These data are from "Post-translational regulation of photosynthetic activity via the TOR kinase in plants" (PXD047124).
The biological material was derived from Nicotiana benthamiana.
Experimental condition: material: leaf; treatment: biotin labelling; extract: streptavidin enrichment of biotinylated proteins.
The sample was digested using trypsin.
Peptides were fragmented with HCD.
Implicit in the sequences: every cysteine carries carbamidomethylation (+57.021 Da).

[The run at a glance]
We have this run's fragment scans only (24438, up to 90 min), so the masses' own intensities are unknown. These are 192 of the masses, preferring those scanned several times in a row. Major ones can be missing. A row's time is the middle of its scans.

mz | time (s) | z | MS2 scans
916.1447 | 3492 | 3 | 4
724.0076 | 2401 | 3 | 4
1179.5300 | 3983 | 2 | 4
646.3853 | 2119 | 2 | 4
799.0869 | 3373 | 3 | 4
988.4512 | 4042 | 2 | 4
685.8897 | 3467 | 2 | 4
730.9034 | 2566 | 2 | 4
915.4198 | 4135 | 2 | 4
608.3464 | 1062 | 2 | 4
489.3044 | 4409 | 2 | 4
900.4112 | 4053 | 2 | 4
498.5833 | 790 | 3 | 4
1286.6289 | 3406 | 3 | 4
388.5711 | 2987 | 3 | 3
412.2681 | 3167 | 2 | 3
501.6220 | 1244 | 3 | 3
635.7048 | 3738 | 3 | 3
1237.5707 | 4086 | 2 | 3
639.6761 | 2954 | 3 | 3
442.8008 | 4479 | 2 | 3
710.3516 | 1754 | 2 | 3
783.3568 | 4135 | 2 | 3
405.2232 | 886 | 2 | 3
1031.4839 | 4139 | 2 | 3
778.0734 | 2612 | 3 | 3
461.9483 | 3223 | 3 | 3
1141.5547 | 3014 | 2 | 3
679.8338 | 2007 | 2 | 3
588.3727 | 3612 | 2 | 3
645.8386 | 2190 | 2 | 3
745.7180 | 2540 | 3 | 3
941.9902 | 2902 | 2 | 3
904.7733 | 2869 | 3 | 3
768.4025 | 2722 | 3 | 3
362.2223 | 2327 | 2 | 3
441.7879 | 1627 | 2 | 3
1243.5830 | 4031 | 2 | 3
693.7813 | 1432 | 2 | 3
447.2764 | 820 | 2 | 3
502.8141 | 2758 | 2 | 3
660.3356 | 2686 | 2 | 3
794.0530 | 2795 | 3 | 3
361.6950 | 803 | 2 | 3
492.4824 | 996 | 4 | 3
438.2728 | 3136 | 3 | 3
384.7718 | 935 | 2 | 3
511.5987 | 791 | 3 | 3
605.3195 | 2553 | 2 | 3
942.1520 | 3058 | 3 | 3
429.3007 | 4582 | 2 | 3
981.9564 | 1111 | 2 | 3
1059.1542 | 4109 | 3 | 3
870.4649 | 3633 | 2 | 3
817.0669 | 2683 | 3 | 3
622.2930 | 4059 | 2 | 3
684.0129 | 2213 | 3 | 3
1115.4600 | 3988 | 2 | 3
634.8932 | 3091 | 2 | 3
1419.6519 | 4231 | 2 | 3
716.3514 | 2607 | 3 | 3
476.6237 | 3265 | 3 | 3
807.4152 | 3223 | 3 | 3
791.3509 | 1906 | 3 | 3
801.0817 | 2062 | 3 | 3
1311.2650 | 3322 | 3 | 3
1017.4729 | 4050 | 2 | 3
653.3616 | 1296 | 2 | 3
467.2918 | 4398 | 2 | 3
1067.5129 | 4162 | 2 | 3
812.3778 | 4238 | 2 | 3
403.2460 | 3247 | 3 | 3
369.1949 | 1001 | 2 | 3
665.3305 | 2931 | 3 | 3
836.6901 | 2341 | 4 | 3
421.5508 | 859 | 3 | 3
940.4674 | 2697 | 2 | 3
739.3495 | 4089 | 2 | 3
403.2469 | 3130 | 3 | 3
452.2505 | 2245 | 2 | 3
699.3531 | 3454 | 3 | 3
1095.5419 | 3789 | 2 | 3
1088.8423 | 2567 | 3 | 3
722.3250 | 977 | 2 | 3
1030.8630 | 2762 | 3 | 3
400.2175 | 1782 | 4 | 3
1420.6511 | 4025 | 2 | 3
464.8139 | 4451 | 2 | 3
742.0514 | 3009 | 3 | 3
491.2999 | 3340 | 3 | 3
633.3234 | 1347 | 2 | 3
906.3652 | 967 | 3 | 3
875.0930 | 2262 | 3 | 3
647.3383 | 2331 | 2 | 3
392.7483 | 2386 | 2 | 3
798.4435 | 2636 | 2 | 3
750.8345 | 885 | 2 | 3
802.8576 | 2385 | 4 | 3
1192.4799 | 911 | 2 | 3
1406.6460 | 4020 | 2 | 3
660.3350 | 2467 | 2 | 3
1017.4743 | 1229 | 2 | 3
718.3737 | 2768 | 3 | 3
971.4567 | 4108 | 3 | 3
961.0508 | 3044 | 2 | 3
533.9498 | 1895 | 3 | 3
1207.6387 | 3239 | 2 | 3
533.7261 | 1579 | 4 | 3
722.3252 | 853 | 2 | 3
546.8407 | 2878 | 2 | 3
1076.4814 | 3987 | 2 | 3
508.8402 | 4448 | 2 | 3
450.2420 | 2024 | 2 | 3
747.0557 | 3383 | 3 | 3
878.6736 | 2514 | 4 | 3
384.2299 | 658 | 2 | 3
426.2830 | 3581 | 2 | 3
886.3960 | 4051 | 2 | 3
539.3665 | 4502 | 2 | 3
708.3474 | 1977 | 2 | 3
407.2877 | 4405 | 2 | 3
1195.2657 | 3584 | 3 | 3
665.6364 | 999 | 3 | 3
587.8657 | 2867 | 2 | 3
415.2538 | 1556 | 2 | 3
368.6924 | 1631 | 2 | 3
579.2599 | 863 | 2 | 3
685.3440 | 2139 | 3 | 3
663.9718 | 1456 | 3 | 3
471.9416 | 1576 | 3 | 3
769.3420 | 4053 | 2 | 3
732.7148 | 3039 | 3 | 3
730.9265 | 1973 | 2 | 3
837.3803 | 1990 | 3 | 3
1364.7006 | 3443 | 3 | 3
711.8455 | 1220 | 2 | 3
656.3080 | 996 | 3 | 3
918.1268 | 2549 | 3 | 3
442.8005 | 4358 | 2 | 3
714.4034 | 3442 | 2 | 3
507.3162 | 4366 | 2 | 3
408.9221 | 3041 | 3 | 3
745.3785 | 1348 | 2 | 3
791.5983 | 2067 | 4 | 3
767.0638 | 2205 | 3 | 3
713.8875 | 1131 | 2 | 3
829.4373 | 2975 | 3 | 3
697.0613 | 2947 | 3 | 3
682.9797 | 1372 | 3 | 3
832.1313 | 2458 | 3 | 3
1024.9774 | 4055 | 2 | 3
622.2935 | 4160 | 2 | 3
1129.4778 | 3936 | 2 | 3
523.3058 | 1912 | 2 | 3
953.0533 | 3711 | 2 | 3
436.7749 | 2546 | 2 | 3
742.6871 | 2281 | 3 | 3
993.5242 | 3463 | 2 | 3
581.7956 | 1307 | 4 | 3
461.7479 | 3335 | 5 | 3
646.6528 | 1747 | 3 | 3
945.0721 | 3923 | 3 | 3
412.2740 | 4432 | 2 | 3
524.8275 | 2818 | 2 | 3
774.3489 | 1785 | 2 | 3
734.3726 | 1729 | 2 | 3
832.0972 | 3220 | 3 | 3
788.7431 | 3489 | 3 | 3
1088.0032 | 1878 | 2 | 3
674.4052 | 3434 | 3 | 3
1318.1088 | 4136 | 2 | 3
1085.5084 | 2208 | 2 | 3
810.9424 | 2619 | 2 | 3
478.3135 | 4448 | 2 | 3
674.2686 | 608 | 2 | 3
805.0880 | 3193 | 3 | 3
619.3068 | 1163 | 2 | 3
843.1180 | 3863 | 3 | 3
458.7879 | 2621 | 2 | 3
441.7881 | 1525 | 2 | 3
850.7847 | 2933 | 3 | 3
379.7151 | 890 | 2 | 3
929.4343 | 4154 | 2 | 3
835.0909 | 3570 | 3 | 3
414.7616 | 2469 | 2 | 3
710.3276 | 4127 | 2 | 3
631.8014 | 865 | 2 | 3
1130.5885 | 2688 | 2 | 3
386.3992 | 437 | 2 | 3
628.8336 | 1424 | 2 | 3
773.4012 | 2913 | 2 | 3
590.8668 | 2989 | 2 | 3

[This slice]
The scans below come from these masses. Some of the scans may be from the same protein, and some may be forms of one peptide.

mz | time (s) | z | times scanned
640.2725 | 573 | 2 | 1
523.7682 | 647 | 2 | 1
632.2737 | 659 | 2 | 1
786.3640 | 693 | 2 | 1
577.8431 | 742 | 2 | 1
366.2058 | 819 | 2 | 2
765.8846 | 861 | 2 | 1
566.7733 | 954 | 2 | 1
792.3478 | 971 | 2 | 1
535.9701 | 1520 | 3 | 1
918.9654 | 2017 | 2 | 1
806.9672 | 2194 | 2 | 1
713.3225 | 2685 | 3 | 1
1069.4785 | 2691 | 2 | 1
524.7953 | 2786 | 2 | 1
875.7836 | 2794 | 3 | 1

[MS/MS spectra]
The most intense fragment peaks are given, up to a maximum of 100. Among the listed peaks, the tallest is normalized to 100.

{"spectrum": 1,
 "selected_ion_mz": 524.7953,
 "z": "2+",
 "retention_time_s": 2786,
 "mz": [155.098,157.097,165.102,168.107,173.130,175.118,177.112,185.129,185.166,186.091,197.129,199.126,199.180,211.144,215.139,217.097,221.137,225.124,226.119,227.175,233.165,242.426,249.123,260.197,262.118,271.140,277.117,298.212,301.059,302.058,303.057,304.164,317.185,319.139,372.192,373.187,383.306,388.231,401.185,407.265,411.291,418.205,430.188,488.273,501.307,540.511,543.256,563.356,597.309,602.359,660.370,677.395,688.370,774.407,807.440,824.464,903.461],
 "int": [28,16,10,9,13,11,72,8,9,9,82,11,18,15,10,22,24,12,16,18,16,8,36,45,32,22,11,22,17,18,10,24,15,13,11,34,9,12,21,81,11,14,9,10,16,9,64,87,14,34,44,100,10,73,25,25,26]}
Interpreted peaks:
260.197  y2 +LK
407.265  y3 +F
563.356  y5 +GV
677.395  y6 +N
824.464  y7 +F
225.124  b2 +[Gln->pyro-Glu]-QI
372.192  b3 +F
543.256  b5 +NG
660.370  y6-NH3
807.440  y7-NH3
197.129  a2
157.097  int. GV
262.118  int. FN
271.140  int. NGV
304.164  int. GVF
319.139  int. FNG
418.205  int. FNGV
Likeliest peptide: [Gln->pyro-Glu]-QIFNGVFLK - 0.99

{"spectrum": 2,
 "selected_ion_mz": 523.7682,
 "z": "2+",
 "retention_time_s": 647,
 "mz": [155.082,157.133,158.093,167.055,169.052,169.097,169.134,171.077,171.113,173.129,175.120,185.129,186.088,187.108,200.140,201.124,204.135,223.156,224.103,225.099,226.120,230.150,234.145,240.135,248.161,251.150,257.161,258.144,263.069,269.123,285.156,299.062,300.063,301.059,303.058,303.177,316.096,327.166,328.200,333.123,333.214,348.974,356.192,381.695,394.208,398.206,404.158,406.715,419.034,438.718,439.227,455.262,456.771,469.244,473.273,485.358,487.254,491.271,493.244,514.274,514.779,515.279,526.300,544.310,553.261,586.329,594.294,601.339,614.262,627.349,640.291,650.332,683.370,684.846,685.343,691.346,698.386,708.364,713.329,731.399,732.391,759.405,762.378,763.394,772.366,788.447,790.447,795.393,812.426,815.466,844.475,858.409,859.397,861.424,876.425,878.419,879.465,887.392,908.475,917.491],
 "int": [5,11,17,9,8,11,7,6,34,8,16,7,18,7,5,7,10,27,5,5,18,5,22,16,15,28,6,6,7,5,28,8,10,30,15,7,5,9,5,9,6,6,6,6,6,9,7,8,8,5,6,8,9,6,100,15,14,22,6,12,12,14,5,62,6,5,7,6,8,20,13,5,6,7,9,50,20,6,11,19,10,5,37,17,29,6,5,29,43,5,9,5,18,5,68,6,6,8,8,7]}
Interpreted peaks:
248.161  y2 +TK
473.273  y4 +PQ
544.310  y5 +A
691.346  y6 +M[Oxidation]
762.378  y7 +A
381.695  y7++
876.425  y8 +N
438.718  y8++
171.113  b2 +GI
285.156  b3 +N
356.192  b4 +A
230.150  y2-H2O
455.262  y4-H2O
526.300  y5-H2O
627.349  y6-CH4SO
698.386  y7-CH4SO
812.426  y8-CH4SO
858.409  y8-H2O
859.397  y8-NH3
406.715  y8-CH4SO++
439.227  b5-CH4SO
257.161  a3
328.200  a4
327.166  int. PQT
333.123  int. NAM[Oxidation]
398.206  int. APQT
404.158  int. NAM[Oxidation]A
Likeliest peptide: GINAM[Oxidation]APQTK - 0.99

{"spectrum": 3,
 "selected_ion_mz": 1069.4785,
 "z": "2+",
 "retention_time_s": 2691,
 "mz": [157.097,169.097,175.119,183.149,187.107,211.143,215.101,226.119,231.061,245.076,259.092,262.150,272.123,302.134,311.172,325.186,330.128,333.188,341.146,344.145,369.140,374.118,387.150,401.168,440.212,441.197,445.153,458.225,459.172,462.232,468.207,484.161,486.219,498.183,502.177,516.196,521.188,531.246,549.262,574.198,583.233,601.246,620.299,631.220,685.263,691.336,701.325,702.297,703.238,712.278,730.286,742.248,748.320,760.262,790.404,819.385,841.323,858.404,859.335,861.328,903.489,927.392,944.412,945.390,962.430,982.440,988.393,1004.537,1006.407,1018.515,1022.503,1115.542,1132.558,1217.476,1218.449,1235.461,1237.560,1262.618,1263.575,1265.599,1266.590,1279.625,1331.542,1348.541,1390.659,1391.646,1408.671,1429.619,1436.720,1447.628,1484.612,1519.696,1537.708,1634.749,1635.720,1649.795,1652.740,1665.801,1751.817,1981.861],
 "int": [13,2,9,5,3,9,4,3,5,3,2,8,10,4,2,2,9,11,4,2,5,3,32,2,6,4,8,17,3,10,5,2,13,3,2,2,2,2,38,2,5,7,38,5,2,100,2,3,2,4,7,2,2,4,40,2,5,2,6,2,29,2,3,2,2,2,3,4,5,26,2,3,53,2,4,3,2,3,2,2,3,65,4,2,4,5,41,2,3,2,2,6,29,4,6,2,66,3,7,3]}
Interpreted peaks:
175.119  y1 +R
262.150  y2 +S
333.188  y3 +A
462.232  y4 +E
549.262  y5 +S
620.299  y6 +A
691.336  y7 +A
790.404  y8 +V
903.489  y9 +L
1018.515  y10 +D
1132.558  y11 +N
1279.625  y12 +F
1408.671  y13 +E
1537.708  y14 +E
1652.740  y15 +D
1751.817  y16 +V
1981.861  y18 +DD
157.097  b2 +GV
272.123  b3 +D
387.150  b4 +D
486.219  b5 +V
601.246  b6 +D
730.286  b7 +E
859.335  b8 +E
1006.407  b9 +F
1235.461  b11 +ND
1348.541  b12 +L
1447.628  b13 +V
531.246  y5-H2O
1115.542  y11-NH3
1390.659  y13-H2O
1391.646  y13-NH3
1519.696  y14-H2O
1635.720  y15-NH3
369.140  b4-H2O
468.207  b5-H2O
583.233  b6-H2O
712.278  b7-H2O
841.323  b8-H2O
988.393  b9-H2O
1218.449  b11-NH3
1429.619  b13-H2O
458.225  a5
702.297  a7
187.107  int. VD-CO
215.101  int. VD
231.061  int. DD
245.076  int. DE
259.092  int. EE
330.128  int. VDD
344.145  int. VDE
374.118  int. DEE
445.153  int. DDVD
459.172  int. DVDE
521.188  int. DEEF
Likeliest peptide: GVDDVDEEFNDLVAASEASR - 0.99

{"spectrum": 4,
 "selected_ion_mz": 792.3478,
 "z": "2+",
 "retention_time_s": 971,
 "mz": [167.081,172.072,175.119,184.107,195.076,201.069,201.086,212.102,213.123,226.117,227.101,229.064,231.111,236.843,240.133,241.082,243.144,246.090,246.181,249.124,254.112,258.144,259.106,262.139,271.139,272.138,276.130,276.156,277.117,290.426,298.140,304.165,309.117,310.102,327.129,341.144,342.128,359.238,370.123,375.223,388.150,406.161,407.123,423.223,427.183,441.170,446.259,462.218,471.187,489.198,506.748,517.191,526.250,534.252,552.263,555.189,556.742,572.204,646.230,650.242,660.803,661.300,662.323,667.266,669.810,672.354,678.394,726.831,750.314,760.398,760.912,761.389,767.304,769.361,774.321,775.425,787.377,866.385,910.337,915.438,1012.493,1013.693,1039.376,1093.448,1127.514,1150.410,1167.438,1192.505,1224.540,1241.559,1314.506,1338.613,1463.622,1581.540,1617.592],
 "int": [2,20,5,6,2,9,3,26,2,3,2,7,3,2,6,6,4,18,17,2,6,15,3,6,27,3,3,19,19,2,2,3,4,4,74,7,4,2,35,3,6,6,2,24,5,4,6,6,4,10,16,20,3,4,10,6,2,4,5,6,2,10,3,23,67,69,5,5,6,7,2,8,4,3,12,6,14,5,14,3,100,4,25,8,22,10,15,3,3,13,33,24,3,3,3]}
Interpreted peaks:
246.181  y2 +VK
375.223  y3 +E
446.259  y4 +A
672.354  y6 +PE
787.377  y7 +D
915.438  y8 +Q
1012.493  y9 +P
506.748  y9++
1127.514  y10 +D
1241.559  y11 +N
1338.613  y12 +P
669.810  y12++
726.831  y13++ +N
246.090  b2 +MN
1224.540  y11-NH3
660.803  y12-H2O++
661.300  y12-NH3++
229.064  b2-NH3
555.189  b5-NH3
298.140  int. PEA
327.129  int. PND
341.144  int. DPQ
342.128  int. DPE
427.183  int. PEAE
441.170  int. NPND
526.250  int. PEAEV
667.266  int. PNDPQD
Likeliest peptide: MNPNDPQDPEAEVK - 0.90

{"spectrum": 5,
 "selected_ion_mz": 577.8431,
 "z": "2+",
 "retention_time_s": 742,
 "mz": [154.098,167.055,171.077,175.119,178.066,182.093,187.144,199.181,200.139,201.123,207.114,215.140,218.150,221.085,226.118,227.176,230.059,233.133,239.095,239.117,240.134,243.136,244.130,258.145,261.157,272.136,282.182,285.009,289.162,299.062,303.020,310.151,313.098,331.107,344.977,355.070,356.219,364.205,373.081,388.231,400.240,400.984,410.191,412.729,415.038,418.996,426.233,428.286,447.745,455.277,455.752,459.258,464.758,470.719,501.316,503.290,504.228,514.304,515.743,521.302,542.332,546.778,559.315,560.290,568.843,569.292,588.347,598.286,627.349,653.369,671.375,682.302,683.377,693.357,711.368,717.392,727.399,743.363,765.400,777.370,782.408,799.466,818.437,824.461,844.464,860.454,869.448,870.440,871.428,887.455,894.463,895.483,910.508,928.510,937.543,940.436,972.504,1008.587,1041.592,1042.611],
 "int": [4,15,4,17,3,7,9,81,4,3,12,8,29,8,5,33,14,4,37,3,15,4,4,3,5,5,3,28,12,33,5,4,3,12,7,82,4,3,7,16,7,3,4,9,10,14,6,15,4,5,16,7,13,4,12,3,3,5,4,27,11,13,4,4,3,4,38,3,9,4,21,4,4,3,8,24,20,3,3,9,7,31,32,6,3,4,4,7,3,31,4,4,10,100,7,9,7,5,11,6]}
Interpreted peaks:
218.150  y2 +AK
428.286  y4 +PI
542.332  y5 +N
671.375  y6 +E
799.466  y7 +K
400.240  y7++
928.510  y8 +E
464.758  y8++
1041.592  y9 +I
521.302  y9++
227.176  b2 +II
356.219  b3 +E
727.399  b6 +KEN
364.205  b6++
824.461  b7 +P
412.729  b7++
937.543  b8 +I
1008.587  b9 +A
200.139  y2-H2O
201.123  y2-NH3
653.369  y6-H2O
910.508  y8-H2O
455.752  y8-H2O++
199.181  a2
568.843  prec-H2O++
282.182  int. PIA
Likeliest peptide: IIEKENPIAK - 0.99

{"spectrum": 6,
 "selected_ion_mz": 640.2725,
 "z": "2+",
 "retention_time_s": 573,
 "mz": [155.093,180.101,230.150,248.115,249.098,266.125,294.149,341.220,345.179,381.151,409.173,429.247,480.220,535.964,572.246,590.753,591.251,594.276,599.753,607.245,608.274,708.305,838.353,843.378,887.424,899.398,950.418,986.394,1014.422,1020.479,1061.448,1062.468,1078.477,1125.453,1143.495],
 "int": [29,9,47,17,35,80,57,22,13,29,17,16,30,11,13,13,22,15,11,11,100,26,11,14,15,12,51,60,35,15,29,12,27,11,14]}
Interpreted peaks:
294.149  y2 +M[Oxidation]K
409.173  y3 +D
572.246  y4 +Y
899.398  y7 +VNN
1014.422  y8 +D
266.125  b2 +HQ
381.151  b3 +D
480.220  b4 +V
708.305  b6 +NN
986.394  b8 +YD
230.150  y2-CH4SO
345.179  y3-CH4SO
950.418  y8-CH4SO
1078.477  y9-CH4SO
1125.453  y9-NH3
248.115  b2-H2O
249.098  b2-NH3
608.274  prec-CH4SO++
Likeliest peptide: HQDVNNYDM[Oxidation]K - 0.99

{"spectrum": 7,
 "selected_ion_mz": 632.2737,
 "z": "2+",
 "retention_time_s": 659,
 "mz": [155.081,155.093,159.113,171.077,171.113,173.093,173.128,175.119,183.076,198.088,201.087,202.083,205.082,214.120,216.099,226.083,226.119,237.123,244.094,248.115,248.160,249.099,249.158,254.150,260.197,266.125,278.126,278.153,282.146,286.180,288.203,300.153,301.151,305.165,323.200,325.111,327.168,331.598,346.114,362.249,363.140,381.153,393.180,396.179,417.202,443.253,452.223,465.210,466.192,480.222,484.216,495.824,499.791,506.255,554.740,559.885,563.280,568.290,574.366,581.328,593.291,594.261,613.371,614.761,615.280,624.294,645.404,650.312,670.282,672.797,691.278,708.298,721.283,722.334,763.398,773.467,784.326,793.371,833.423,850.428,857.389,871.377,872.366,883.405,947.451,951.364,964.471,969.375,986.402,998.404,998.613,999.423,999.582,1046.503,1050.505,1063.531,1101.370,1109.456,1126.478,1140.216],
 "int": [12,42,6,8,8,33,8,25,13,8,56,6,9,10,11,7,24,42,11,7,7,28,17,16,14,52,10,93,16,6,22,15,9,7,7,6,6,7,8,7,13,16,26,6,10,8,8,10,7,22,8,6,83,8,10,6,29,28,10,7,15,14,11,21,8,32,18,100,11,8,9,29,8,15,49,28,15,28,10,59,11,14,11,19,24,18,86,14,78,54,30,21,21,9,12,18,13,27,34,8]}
Compared with scan 6, the neutral mass is about 16.00 Da lighter. Shared peaks include that scan's b2, b3, b4, b6 and b8. Shifted by that mass: that scan's y2 to 278.153, y3 to 393.180, y7 to 883.405.
Interpreted peaks:
278.153  y2 +MK
393.180  y3 +D
670.282  y5 +NY
784.326  y6 +N
883.405  y7 +V
1126.478  y9 +QD
266.125  b2 +HQ
381.153  b3 +D
480.222  b4 +V
594.261  b5 +N
708.298  b6 +N
871.377  b7 +Y
986.402  b8 +D
1109.456  y9-NH3
554.740  y9-H2O++
248.115  b2-H2O
249.099  b2-NH3
363.140  b3-H2O
691.278  b6-NH3
969.375  b8-NH3
452.223  a4
Likeliest peptide: HQDVNNYDMK - 0.99
Likely co-fragmented peptide: EAVNSLSGNGSTK/2 at m/z 632.31, with b2 201.087, y2 248.160, b3 300.153, y5 506.255, y6 563.280, y7 650.312, y8 763.398, y9 850.428, y10 964.471, y11 1063.531

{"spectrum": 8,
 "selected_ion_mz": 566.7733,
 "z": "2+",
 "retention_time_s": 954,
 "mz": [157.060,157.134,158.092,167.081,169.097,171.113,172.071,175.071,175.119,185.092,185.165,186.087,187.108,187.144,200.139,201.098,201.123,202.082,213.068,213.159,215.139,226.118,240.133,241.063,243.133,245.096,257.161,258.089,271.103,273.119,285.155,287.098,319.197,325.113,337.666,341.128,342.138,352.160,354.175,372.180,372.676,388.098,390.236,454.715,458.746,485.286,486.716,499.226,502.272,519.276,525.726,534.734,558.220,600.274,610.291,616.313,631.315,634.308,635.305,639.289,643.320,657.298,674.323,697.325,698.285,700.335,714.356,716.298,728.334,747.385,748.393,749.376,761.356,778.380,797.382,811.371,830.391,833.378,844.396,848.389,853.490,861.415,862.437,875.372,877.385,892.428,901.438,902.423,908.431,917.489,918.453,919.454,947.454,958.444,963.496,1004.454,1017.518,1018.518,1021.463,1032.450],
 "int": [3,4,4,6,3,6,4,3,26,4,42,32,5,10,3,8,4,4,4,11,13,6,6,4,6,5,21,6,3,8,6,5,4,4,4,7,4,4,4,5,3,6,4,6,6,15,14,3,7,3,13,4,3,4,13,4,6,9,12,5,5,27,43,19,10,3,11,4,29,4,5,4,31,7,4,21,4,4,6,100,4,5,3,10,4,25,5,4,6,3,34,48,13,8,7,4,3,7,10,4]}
Interpreted peaks:
175.119  y1 +R
674.323  y5
337.666  y5++
761.356  y6 +S
848.389  y7 +S
947.454  y8 +V
186.087  b3 +GGA
285.155  b4 +V
657.298  y5-NH3
354.175  b5-H2O
811.371  b9-H2O
158.092  a3
257.161  a4
Likeliest peptide: GGAVSSPSWER - 0.99

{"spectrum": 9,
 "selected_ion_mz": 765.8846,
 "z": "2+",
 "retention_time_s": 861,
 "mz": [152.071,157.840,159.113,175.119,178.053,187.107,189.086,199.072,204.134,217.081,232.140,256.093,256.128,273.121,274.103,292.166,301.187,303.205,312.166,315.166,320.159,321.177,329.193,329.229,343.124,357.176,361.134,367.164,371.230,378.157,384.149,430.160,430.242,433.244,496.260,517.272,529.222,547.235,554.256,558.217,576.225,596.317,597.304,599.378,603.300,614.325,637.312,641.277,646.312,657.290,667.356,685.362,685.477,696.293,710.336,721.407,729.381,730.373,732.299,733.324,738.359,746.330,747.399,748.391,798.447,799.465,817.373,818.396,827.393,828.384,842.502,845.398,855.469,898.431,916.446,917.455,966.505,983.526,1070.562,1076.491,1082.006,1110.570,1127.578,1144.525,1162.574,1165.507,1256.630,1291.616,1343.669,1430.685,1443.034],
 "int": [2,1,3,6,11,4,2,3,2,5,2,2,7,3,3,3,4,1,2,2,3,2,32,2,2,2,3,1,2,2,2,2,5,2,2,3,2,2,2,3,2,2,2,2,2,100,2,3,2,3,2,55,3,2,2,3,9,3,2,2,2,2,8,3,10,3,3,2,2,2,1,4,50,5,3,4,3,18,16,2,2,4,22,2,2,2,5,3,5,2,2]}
Interpreted peaks:
175.119  y1 +R
232.140  y2 +G
329.193  y3 +P
430.242  y4 +T
517.272  y5 +S
614.325  y6 +P
685.362  y7 +A
798.447  y8 +L
855.469  y9 +G
983.526  y10 +Q
1070.562  y11 +S
1127.578  y12 +G
1256.630  y13 +E
1430.685  y15 +SS
187.107  b2 +VS
547.235  b6
845.398  b9 +QGL
312.166  y3-NH3
596.317  y6-H2O
597.304  y6-NH3
667.356  y7-H2O
966.505  y10-NH3
256.128  b3-H2O
529.222  b6-H2O
657.290  b7-H2O
827.393  b9-H2O
898.431  b10-H2O
159.113  a2
189.086  int. ST
199.072  int. SE-H2O
217.081  int. SE
256.093  int. SEG-H2O
273.121  int. GSQ
274.103  int. SEG
357.176  int. APST
361.134  int. SSEG
Likeliest peptide: VSSEGSQGLAPSTPGR selected as M+1 - 0.99

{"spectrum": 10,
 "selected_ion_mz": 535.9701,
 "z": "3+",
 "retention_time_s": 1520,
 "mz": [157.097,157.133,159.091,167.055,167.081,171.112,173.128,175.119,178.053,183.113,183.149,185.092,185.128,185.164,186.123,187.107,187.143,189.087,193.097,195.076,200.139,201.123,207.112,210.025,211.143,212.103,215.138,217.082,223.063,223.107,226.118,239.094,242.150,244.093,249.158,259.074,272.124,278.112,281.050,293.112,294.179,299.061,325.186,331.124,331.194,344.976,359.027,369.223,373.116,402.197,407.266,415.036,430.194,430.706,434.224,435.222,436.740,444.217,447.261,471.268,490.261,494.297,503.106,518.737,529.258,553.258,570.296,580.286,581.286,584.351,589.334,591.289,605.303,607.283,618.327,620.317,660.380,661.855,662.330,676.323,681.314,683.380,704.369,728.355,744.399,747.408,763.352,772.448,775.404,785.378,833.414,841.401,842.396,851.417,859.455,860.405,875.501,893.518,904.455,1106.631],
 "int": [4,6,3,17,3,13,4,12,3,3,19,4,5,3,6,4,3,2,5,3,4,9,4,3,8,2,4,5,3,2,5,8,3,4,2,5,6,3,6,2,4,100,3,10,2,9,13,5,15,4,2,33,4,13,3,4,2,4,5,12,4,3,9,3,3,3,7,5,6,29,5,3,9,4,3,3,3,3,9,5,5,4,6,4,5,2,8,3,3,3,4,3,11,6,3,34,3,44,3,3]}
Interpreted peaks:
570.296  y5
683.380  y6 +I
893.518  y8 +PL
447.261  y8++
1106.631  y10 +NV
661.855  y12++ +SE
171.112  b2 +VA
875.501  y8-H2O
Likeliest peptide: VAISENVPLIHQASK - 0.45; or VAISENVPLLHQASK - 0.45
I/L variants: identical fragment masses.

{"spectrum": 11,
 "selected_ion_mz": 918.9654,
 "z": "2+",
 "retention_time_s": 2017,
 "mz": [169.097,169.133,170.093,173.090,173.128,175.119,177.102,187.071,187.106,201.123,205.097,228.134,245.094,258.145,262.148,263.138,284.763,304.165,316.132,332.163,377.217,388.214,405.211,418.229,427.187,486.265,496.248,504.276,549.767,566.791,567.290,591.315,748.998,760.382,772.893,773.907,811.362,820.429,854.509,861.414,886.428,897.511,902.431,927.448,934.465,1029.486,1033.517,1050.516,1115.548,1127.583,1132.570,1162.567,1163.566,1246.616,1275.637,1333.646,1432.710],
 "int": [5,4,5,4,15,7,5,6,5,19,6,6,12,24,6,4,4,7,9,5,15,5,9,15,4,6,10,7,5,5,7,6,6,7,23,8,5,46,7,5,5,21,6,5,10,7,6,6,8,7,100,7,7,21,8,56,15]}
Interpreted peaks:
175.119  y1 +R
262.148  y2 +S
496.248  y4 +SF
820.429  y7 +PNL
934.465  y8 +N
1132.570  y10 +PT
566.791  y10++
1246.616  y11 +N
1333.646  y12 +S
1432.710  y13 +V
201.123  b2 +SI
258.145  b3 +G
405.211  b4 +F
504.276  b5 +V
591.315  b6 +S
1115.548  y10-NH3
486.265  b5-H2O
886.428  b9-NH3
173.128  a2
377.217  a4
169.097  int. VS-H2O
177.102  int. GF-CO
187.106  int. VS
205.097  int. GF
228.134  int. NL
304.165  int. GFV
567.290  y10++ M+1
Likeliest peptide: SIGFVSNPTNPNLSFSR - 0.99

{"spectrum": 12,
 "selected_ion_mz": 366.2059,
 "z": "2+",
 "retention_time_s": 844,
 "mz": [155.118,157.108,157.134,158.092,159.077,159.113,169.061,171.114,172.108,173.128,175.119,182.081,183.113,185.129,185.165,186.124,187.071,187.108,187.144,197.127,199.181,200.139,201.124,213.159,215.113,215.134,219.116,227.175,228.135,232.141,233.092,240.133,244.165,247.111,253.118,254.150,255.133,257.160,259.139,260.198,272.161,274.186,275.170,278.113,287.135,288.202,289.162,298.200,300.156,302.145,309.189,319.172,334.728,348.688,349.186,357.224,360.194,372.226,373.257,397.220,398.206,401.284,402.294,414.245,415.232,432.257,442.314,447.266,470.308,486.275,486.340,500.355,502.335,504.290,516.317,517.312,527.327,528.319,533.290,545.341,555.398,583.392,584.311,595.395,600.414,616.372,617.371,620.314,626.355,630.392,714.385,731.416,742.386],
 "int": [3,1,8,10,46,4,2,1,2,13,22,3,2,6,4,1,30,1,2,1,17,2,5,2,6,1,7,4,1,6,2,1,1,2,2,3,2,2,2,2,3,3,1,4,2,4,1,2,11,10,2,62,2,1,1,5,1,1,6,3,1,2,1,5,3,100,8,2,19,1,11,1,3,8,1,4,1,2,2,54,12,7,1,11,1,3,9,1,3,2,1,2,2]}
Interpreted peaks:
175.119  y1 +R
232.141  y2 +G
319.172  y3 +S
432.257  y4 +L
545.341  y5 +L
616.372  y6 +A
187.071  b2 +DA
300.156  b3 +L
157.108  y1-H2O
158.092  y1-NH3
215.113  y2-NH3
302.145  y3-NH3
414.245  y4-H2O
415.232  y4-NH3
527.327  y5-H2O
528.319  y5-NH3
169.061  b2-H2O
159.077  a2
272.161  a3
157.134  int. AL-CO
173.128  int. LS-CO
183.113  int. LS-H2O
185.129  int. AL
199.181  int. LL-CO
201.124  int. LS
227.175  int. LL
Likeliest peptide: DALLSGR - 0.95

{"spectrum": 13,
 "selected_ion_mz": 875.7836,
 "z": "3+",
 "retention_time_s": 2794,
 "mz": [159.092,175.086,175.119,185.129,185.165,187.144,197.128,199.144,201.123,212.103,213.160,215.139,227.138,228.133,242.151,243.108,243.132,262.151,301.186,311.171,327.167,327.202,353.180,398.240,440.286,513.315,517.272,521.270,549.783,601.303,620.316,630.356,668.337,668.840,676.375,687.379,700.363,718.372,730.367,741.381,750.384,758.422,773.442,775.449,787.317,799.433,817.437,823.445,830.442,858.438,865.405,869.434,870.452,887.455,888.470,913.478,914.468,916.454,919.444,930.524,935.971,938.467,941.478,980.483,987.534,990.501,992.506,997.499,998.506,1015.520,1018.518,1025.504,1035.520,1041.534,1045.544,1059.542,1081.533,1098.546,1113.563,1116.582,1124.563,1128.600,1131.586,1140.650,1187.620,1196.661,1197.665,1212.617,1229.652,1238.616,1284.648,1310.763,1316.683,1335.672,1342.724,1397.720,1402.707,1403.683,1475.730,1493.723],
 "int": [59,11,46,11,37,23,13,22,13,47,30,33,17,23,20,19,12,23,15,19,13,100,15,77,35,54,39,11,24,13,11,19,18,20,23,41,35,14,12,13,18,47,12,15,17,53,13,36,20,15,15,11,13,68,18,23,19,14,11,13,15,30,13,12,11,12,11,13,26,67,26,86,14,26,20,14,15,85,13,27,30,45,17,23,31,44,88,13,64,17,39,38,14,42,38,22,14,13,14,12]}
Interpreted peaks:
175.119  y1 +R
513.315  y5
676.375  y6 +Y
823.445  y7 +F
938.467  y8 +D
1025.504  y9 +S
1124.563  y10 +V
1238.616  y11 +N
1335.672  y12 +P
668.337  y12++
1493.723  y14 +GT
213.160  b2 +LV
1475.730  y14-H2O
916.454  y17-NH3++
185.165  a2
668.840  y12++ M+1
Likeliest peptide: LVVTEMTELLGTPNVSDFYPGLAR selected as M+3 - 0.90

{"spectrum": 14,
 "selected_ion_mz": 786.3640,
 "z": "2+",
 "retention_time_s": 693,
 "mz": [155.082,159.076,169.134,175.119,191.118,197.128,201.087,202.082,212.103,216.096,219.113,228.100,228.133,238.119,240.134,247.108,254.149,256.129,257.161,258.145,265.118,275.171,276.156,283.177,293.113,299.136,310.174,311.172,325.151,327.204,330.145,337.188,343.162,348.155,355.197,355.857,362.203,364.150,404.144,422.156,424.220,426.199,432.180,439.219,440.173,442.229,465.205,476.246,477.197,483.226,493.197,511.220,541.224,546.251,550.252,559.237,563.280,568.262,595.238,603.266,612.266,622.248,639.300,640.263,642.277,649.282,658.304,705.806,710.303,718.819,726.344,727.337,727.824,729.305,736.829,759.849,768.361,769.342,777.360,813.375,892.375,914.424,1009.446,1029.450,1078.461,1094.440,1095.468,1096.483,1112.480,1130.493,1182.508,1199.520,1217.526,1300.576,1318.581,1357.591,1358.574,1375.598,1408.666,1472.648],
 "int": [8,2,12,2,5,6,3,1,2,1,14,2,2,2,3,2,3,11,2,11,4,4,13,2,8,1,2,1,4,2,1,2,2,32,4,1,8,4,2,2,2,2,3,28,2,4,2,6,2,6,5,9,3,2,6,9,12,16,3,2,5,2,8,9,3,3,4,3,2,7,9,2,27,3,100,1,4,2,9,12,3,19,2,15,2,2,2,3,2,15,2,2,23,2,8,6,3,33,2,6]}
Interpreted peaks:
275.171  y2 +QK
362.203  y3 +S
476.246  y4 +N
563.280  y5 +S
726.344  y6 +Y
813.375  y7 +S
914.424  y8 +T
1029.450  y9 +D
1130.493  y10 +T
1217.526  y11 +S
1318.581  y12 +T
1375.598  y13 +G
1472.648  y14 +P
736.829  y14++
197.128  b2 +VP
254.149  b3 +G
355.197  b4 +T
442.229  b5 +S
658.304  b7 +TD
1009.446  b10 +TSY
1096.483  b11 +S
257.161  y2-H2O
258.145  y2-NH3
546.251  y5-NH3
1112.480  y10-H2O
1199.520  y11-H2O
1300.576  y12-H2O
1357.591  y13-H2O
1358.574  y13-NH3
727.824  y14-H2O++
337.188  b4-H2O
424.220  b5-H2O
1078.461  b11-H2O
169.134  a2
327.204  a4
777.360  prec-H2O++
155.082  int. PG
159.076  int. GT
202.082  int. SN
216.096  int. SQ
238.119  int. PGT-H2O
256.129  int. PGT
343.162  int. PGTS
559.237  int. PGTSTD
Likeliest peptide: VPGTSTDTSYSNSQK - 0.99

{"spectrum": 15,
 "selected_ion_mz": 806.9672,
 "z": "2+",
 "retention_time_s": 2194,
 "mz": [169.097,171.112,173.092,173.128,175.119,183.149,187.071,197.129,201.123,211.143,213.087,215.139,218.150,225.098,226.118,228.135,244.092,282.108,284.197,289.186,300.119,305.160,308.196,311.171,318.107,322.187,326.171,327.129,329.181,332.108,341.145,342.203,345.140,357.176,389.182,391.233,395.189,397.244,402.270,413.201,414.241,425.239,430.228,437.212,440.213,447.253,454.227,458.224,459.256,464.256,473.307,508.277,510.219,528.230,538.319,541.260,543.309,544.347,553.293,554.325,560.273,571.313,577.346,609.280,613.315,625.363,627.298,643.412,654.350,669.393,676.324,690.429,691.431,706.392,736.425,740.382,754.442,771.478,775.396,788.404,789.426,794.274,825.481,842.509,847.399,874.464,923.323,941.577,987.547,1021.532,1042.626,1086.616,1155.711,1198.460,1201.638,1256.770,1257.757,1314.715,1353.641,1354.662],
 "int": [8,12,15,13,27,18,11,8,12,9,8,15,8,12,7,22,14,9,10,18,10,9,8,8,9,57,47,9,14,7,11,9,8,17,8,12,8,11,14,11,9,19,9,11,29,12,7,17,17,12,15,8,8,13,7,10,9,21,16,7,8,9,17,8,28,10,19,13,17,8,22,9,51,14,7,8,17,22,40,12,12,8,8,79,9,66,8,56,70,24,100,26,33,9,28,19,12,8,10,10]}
Interpreted peaks:
218.150  y2 +AK
289.186  y3 +A
402.270  y4 +I
473.307  y5 +A
544.347  y6 +A
643.412  y7 +V
771.478  y8 +Q
842.509  y9 +A
941.577  y10 +V
1042.626  y11 +T
1155.711  y12 +L
1256.770  y13 +T
171.112  b2 +LG
228.135  b3 +G
357.176  b4 +E
458.224  b5 +T
571.313  b6 +L
201.123  y2-NH3
754.442  y8-NH3
825.481  y9-NH3
440.213  b5-H2O
553.293  b6-H2O
654.350  b7-H2O
329.181  a4
430.228  a5
543.309  a6
244.092  int. GGE
345.140  int. GGET
Likeliest peptide: LGGETLTVAQVAAIAAK - 0.99
Likely co-fragmented peptide: DSPLDVIVVNDSGGVK/2 at m/z 807.42, with b3 300.119, b4 413.201, y5 447.253, b5 528.230, b6 627.298, y7 676.324, b7 740.382, y8 775.396, y9 874.464, y10 987.547, y11 1086.616, y12 1201.638

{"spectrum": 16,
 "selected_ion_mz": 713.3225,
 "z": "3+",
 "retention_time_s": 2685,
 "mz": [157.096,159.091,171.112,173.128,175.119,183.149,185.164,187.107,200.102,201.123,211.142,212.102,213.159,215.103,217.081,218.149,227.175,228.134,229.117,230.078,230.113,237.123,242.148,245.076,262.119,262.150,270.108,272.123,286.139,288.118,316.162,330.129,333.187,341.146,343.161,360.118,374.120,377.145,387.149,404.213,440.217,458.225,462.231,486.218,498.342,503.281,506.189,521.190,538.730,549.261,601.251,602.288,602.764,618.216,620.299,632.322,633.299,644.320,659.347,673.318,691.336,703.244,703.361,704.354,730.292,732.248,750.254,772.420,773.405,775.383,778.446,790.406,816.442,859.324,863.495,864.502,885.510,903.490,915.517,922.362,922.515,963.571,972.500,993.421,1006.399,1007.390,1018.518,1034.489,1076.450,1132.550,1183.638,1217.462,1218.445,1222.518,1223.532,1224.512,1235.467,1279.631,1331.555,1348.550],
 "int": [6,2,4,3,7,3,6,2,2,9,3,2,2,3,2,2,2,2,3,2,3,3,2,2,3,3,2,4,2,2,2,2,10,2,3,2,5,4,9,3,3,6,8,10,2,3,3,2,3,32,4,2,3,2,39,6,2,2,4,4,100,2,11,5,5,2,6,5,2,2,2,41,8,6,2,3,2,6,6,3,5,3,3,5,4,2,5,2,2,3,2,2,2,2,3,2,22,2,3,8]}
Same neutral mass as scan 3, at another charge and at about the same time. Recurring here: scan 3's y5, y6, y7, y8, y9, y10, y11 and y12.
Interpreted peaks:
175.119  y1 +R
262.150  y2 +S
333.187  y3 +A
462.231  y4 +E
549.261  y5 +S
620.299  y6 +A
691.336  y7 +A
790.406  y8 +V
903.490  y9 +L
1018.518  y10 +D
1132.550  y11 +N
1279.631  y12 +F
157.096  b2 +GV
272.123  b3 +D
387.149  b4 +D
486.218  b5 +V
601.251  b6 +D
730.292  b7 +E
859.324  b8 +E
1006.399  b9 +F
1235.467  b11 +ND
1348.550  b12 +L
316.162  y3-NH3
602.288  y6-H2O
673.318  y7-H2O
1217.462  b11-H2O
1218.445  b11-NH3
458.225  a5
171.112  int. VA
185.164  int. LV-CO
187.107  int. VD-CO
201.123  int. DL-CO
212.102  int. AAS-H2O
213.159  int. LV
215.103  int. VD
217.081  int. SE
229.117  int. DL
230.078  int. ND
230.113  int. AAS
242.148  int. VAA
245.076  int. DE
262.119  int. FN
270.108  int. ASE-H2O
288.118  int. ASE
330.129  int. VDD
343.161  int. NDL
374.120  int. DEE
377.145  int. FND
506.189  int. EFND
521.190  int. DEEF
Likeliest peptide: GVDDVDEEFNDLVAASEASR - 0.99
Likely co-fragmented peptide: LPMFGCTDATQVLAEVGEAK/3 at m/z 713.01, with b2 211.142, y2 218.149, y4 404.213, y5 503.281, y6 632.322, y7 703.361, y8 816.442, y9 915.517, b9 993.421, b11 1222.518

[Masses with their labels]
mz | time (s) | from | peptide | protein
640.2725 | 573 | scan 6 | HQDVNNYDM[Oxidation]K | Extradiol ring-cleavage dioxygenase (A0A1U7VU09)
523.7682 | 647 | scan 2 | GINAM[Oxidation]APQTK | 60S ribosomal protein L7-4 (A0A1U7WWG3)
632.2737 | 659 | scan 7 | HQDVNNYDMK | Extradiol ring-cleavage dioxygenase (A0A1U7VU09)
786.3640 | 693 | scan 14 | VPGTSTDTSYSNSQK | RPM1-interacting protein 4-like isoform X1 (A0A1U7WCM3)
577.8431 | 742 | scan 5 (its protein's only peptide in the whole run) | IIEKENPIAK | Proteinase inhibitor I-B-like (A0A1U7WIC7) (rests on one peptide)
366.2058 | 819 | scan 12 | DALLSGR | Extradiol ring-cleavage dioxygenase (A0A1U7VU09)
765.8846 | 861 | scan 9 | VSSEGSQGLAPSTPGR selected as M+1 | RPM1-interacting protein 4-like isoform X1 (A0A1U7WCM3)
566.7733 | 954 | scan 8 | GGAVSSPSWER | RPM1-interacting protein 4-like isoform X1 (A0A1U7WCM3)
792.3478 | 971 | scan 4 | MNPNDPQDPEAEVK | RPM1-interacting protein 4-like isoform X1 (A0A1U7WCM3)
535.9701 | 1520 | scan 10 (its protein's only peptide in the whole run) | VAISENVPLIHQASK (I or L uncertain) | Uncharacterized protein LOC104222989 (A0A1U7W609) (rests on one peptide)
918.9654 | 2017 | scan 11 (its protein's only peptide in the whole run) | SIGFVSNPTNPNLSFSR | CBS domain-containing protein CBSX6 (A0A1U7XR85) (rests on one peptide)
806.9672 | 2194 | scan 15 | LGGETLTVAQVAAIAAK | Phenylalanine ammonia-lyase (P45733) (or a close relative)
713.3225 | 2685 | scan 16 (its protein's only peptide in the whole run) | GVDDVDEEFNDLVAASEASR | Sugar transport protein 12-like (A0A1U7UZ93) (rests on one peptide)
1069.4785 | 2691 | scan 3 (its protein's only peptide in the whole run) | GVDDVDEEFNDLVAASEASR | Sugar transport protein 12-like (A0A1U7UZ93) (rests on one peptide)
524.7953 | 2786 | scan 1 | [Gln->pyro-Glu]-QIFNGVFLK | 60S ribosomal protein L7-4 (A0A1U7WWG3)
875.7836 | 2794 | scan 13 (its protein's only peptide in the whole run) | LVVTEMTELLGTPNVSDFYPGLAR selected as M+3 | Flavonoid 3'-monooxygenase CYP75B137 (A0A1S3WXP3) (rests on one peptide)

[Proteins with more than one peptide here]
- Scans 1 and 2: 2 peptides of 60S ribosomal protein L7-4 (LOC104231621, A0A1U7WWG3, Nicotiana sylvestris). These scans cover residues 89-98 and 108-116 of its 240 residues.
- Scans 4, 8, 9 and 14: 4 peptides of RPM1-interacting protein 4-like isoform X1 (LOC104222435, A0A1U7WCM3, Nicotiana sylvestris). These scans cover residues 39-52, 201-211, 213-228 and 282-296 of its 314 residues.
- Scans 6, 7 and 12: 2 peptides of Extradiol ring-cleavage dioxygenase (LOC104217359, A0A1U7VU09, Nicotiana sylvestris). These scans cover residues 248-264 of its 320 residues.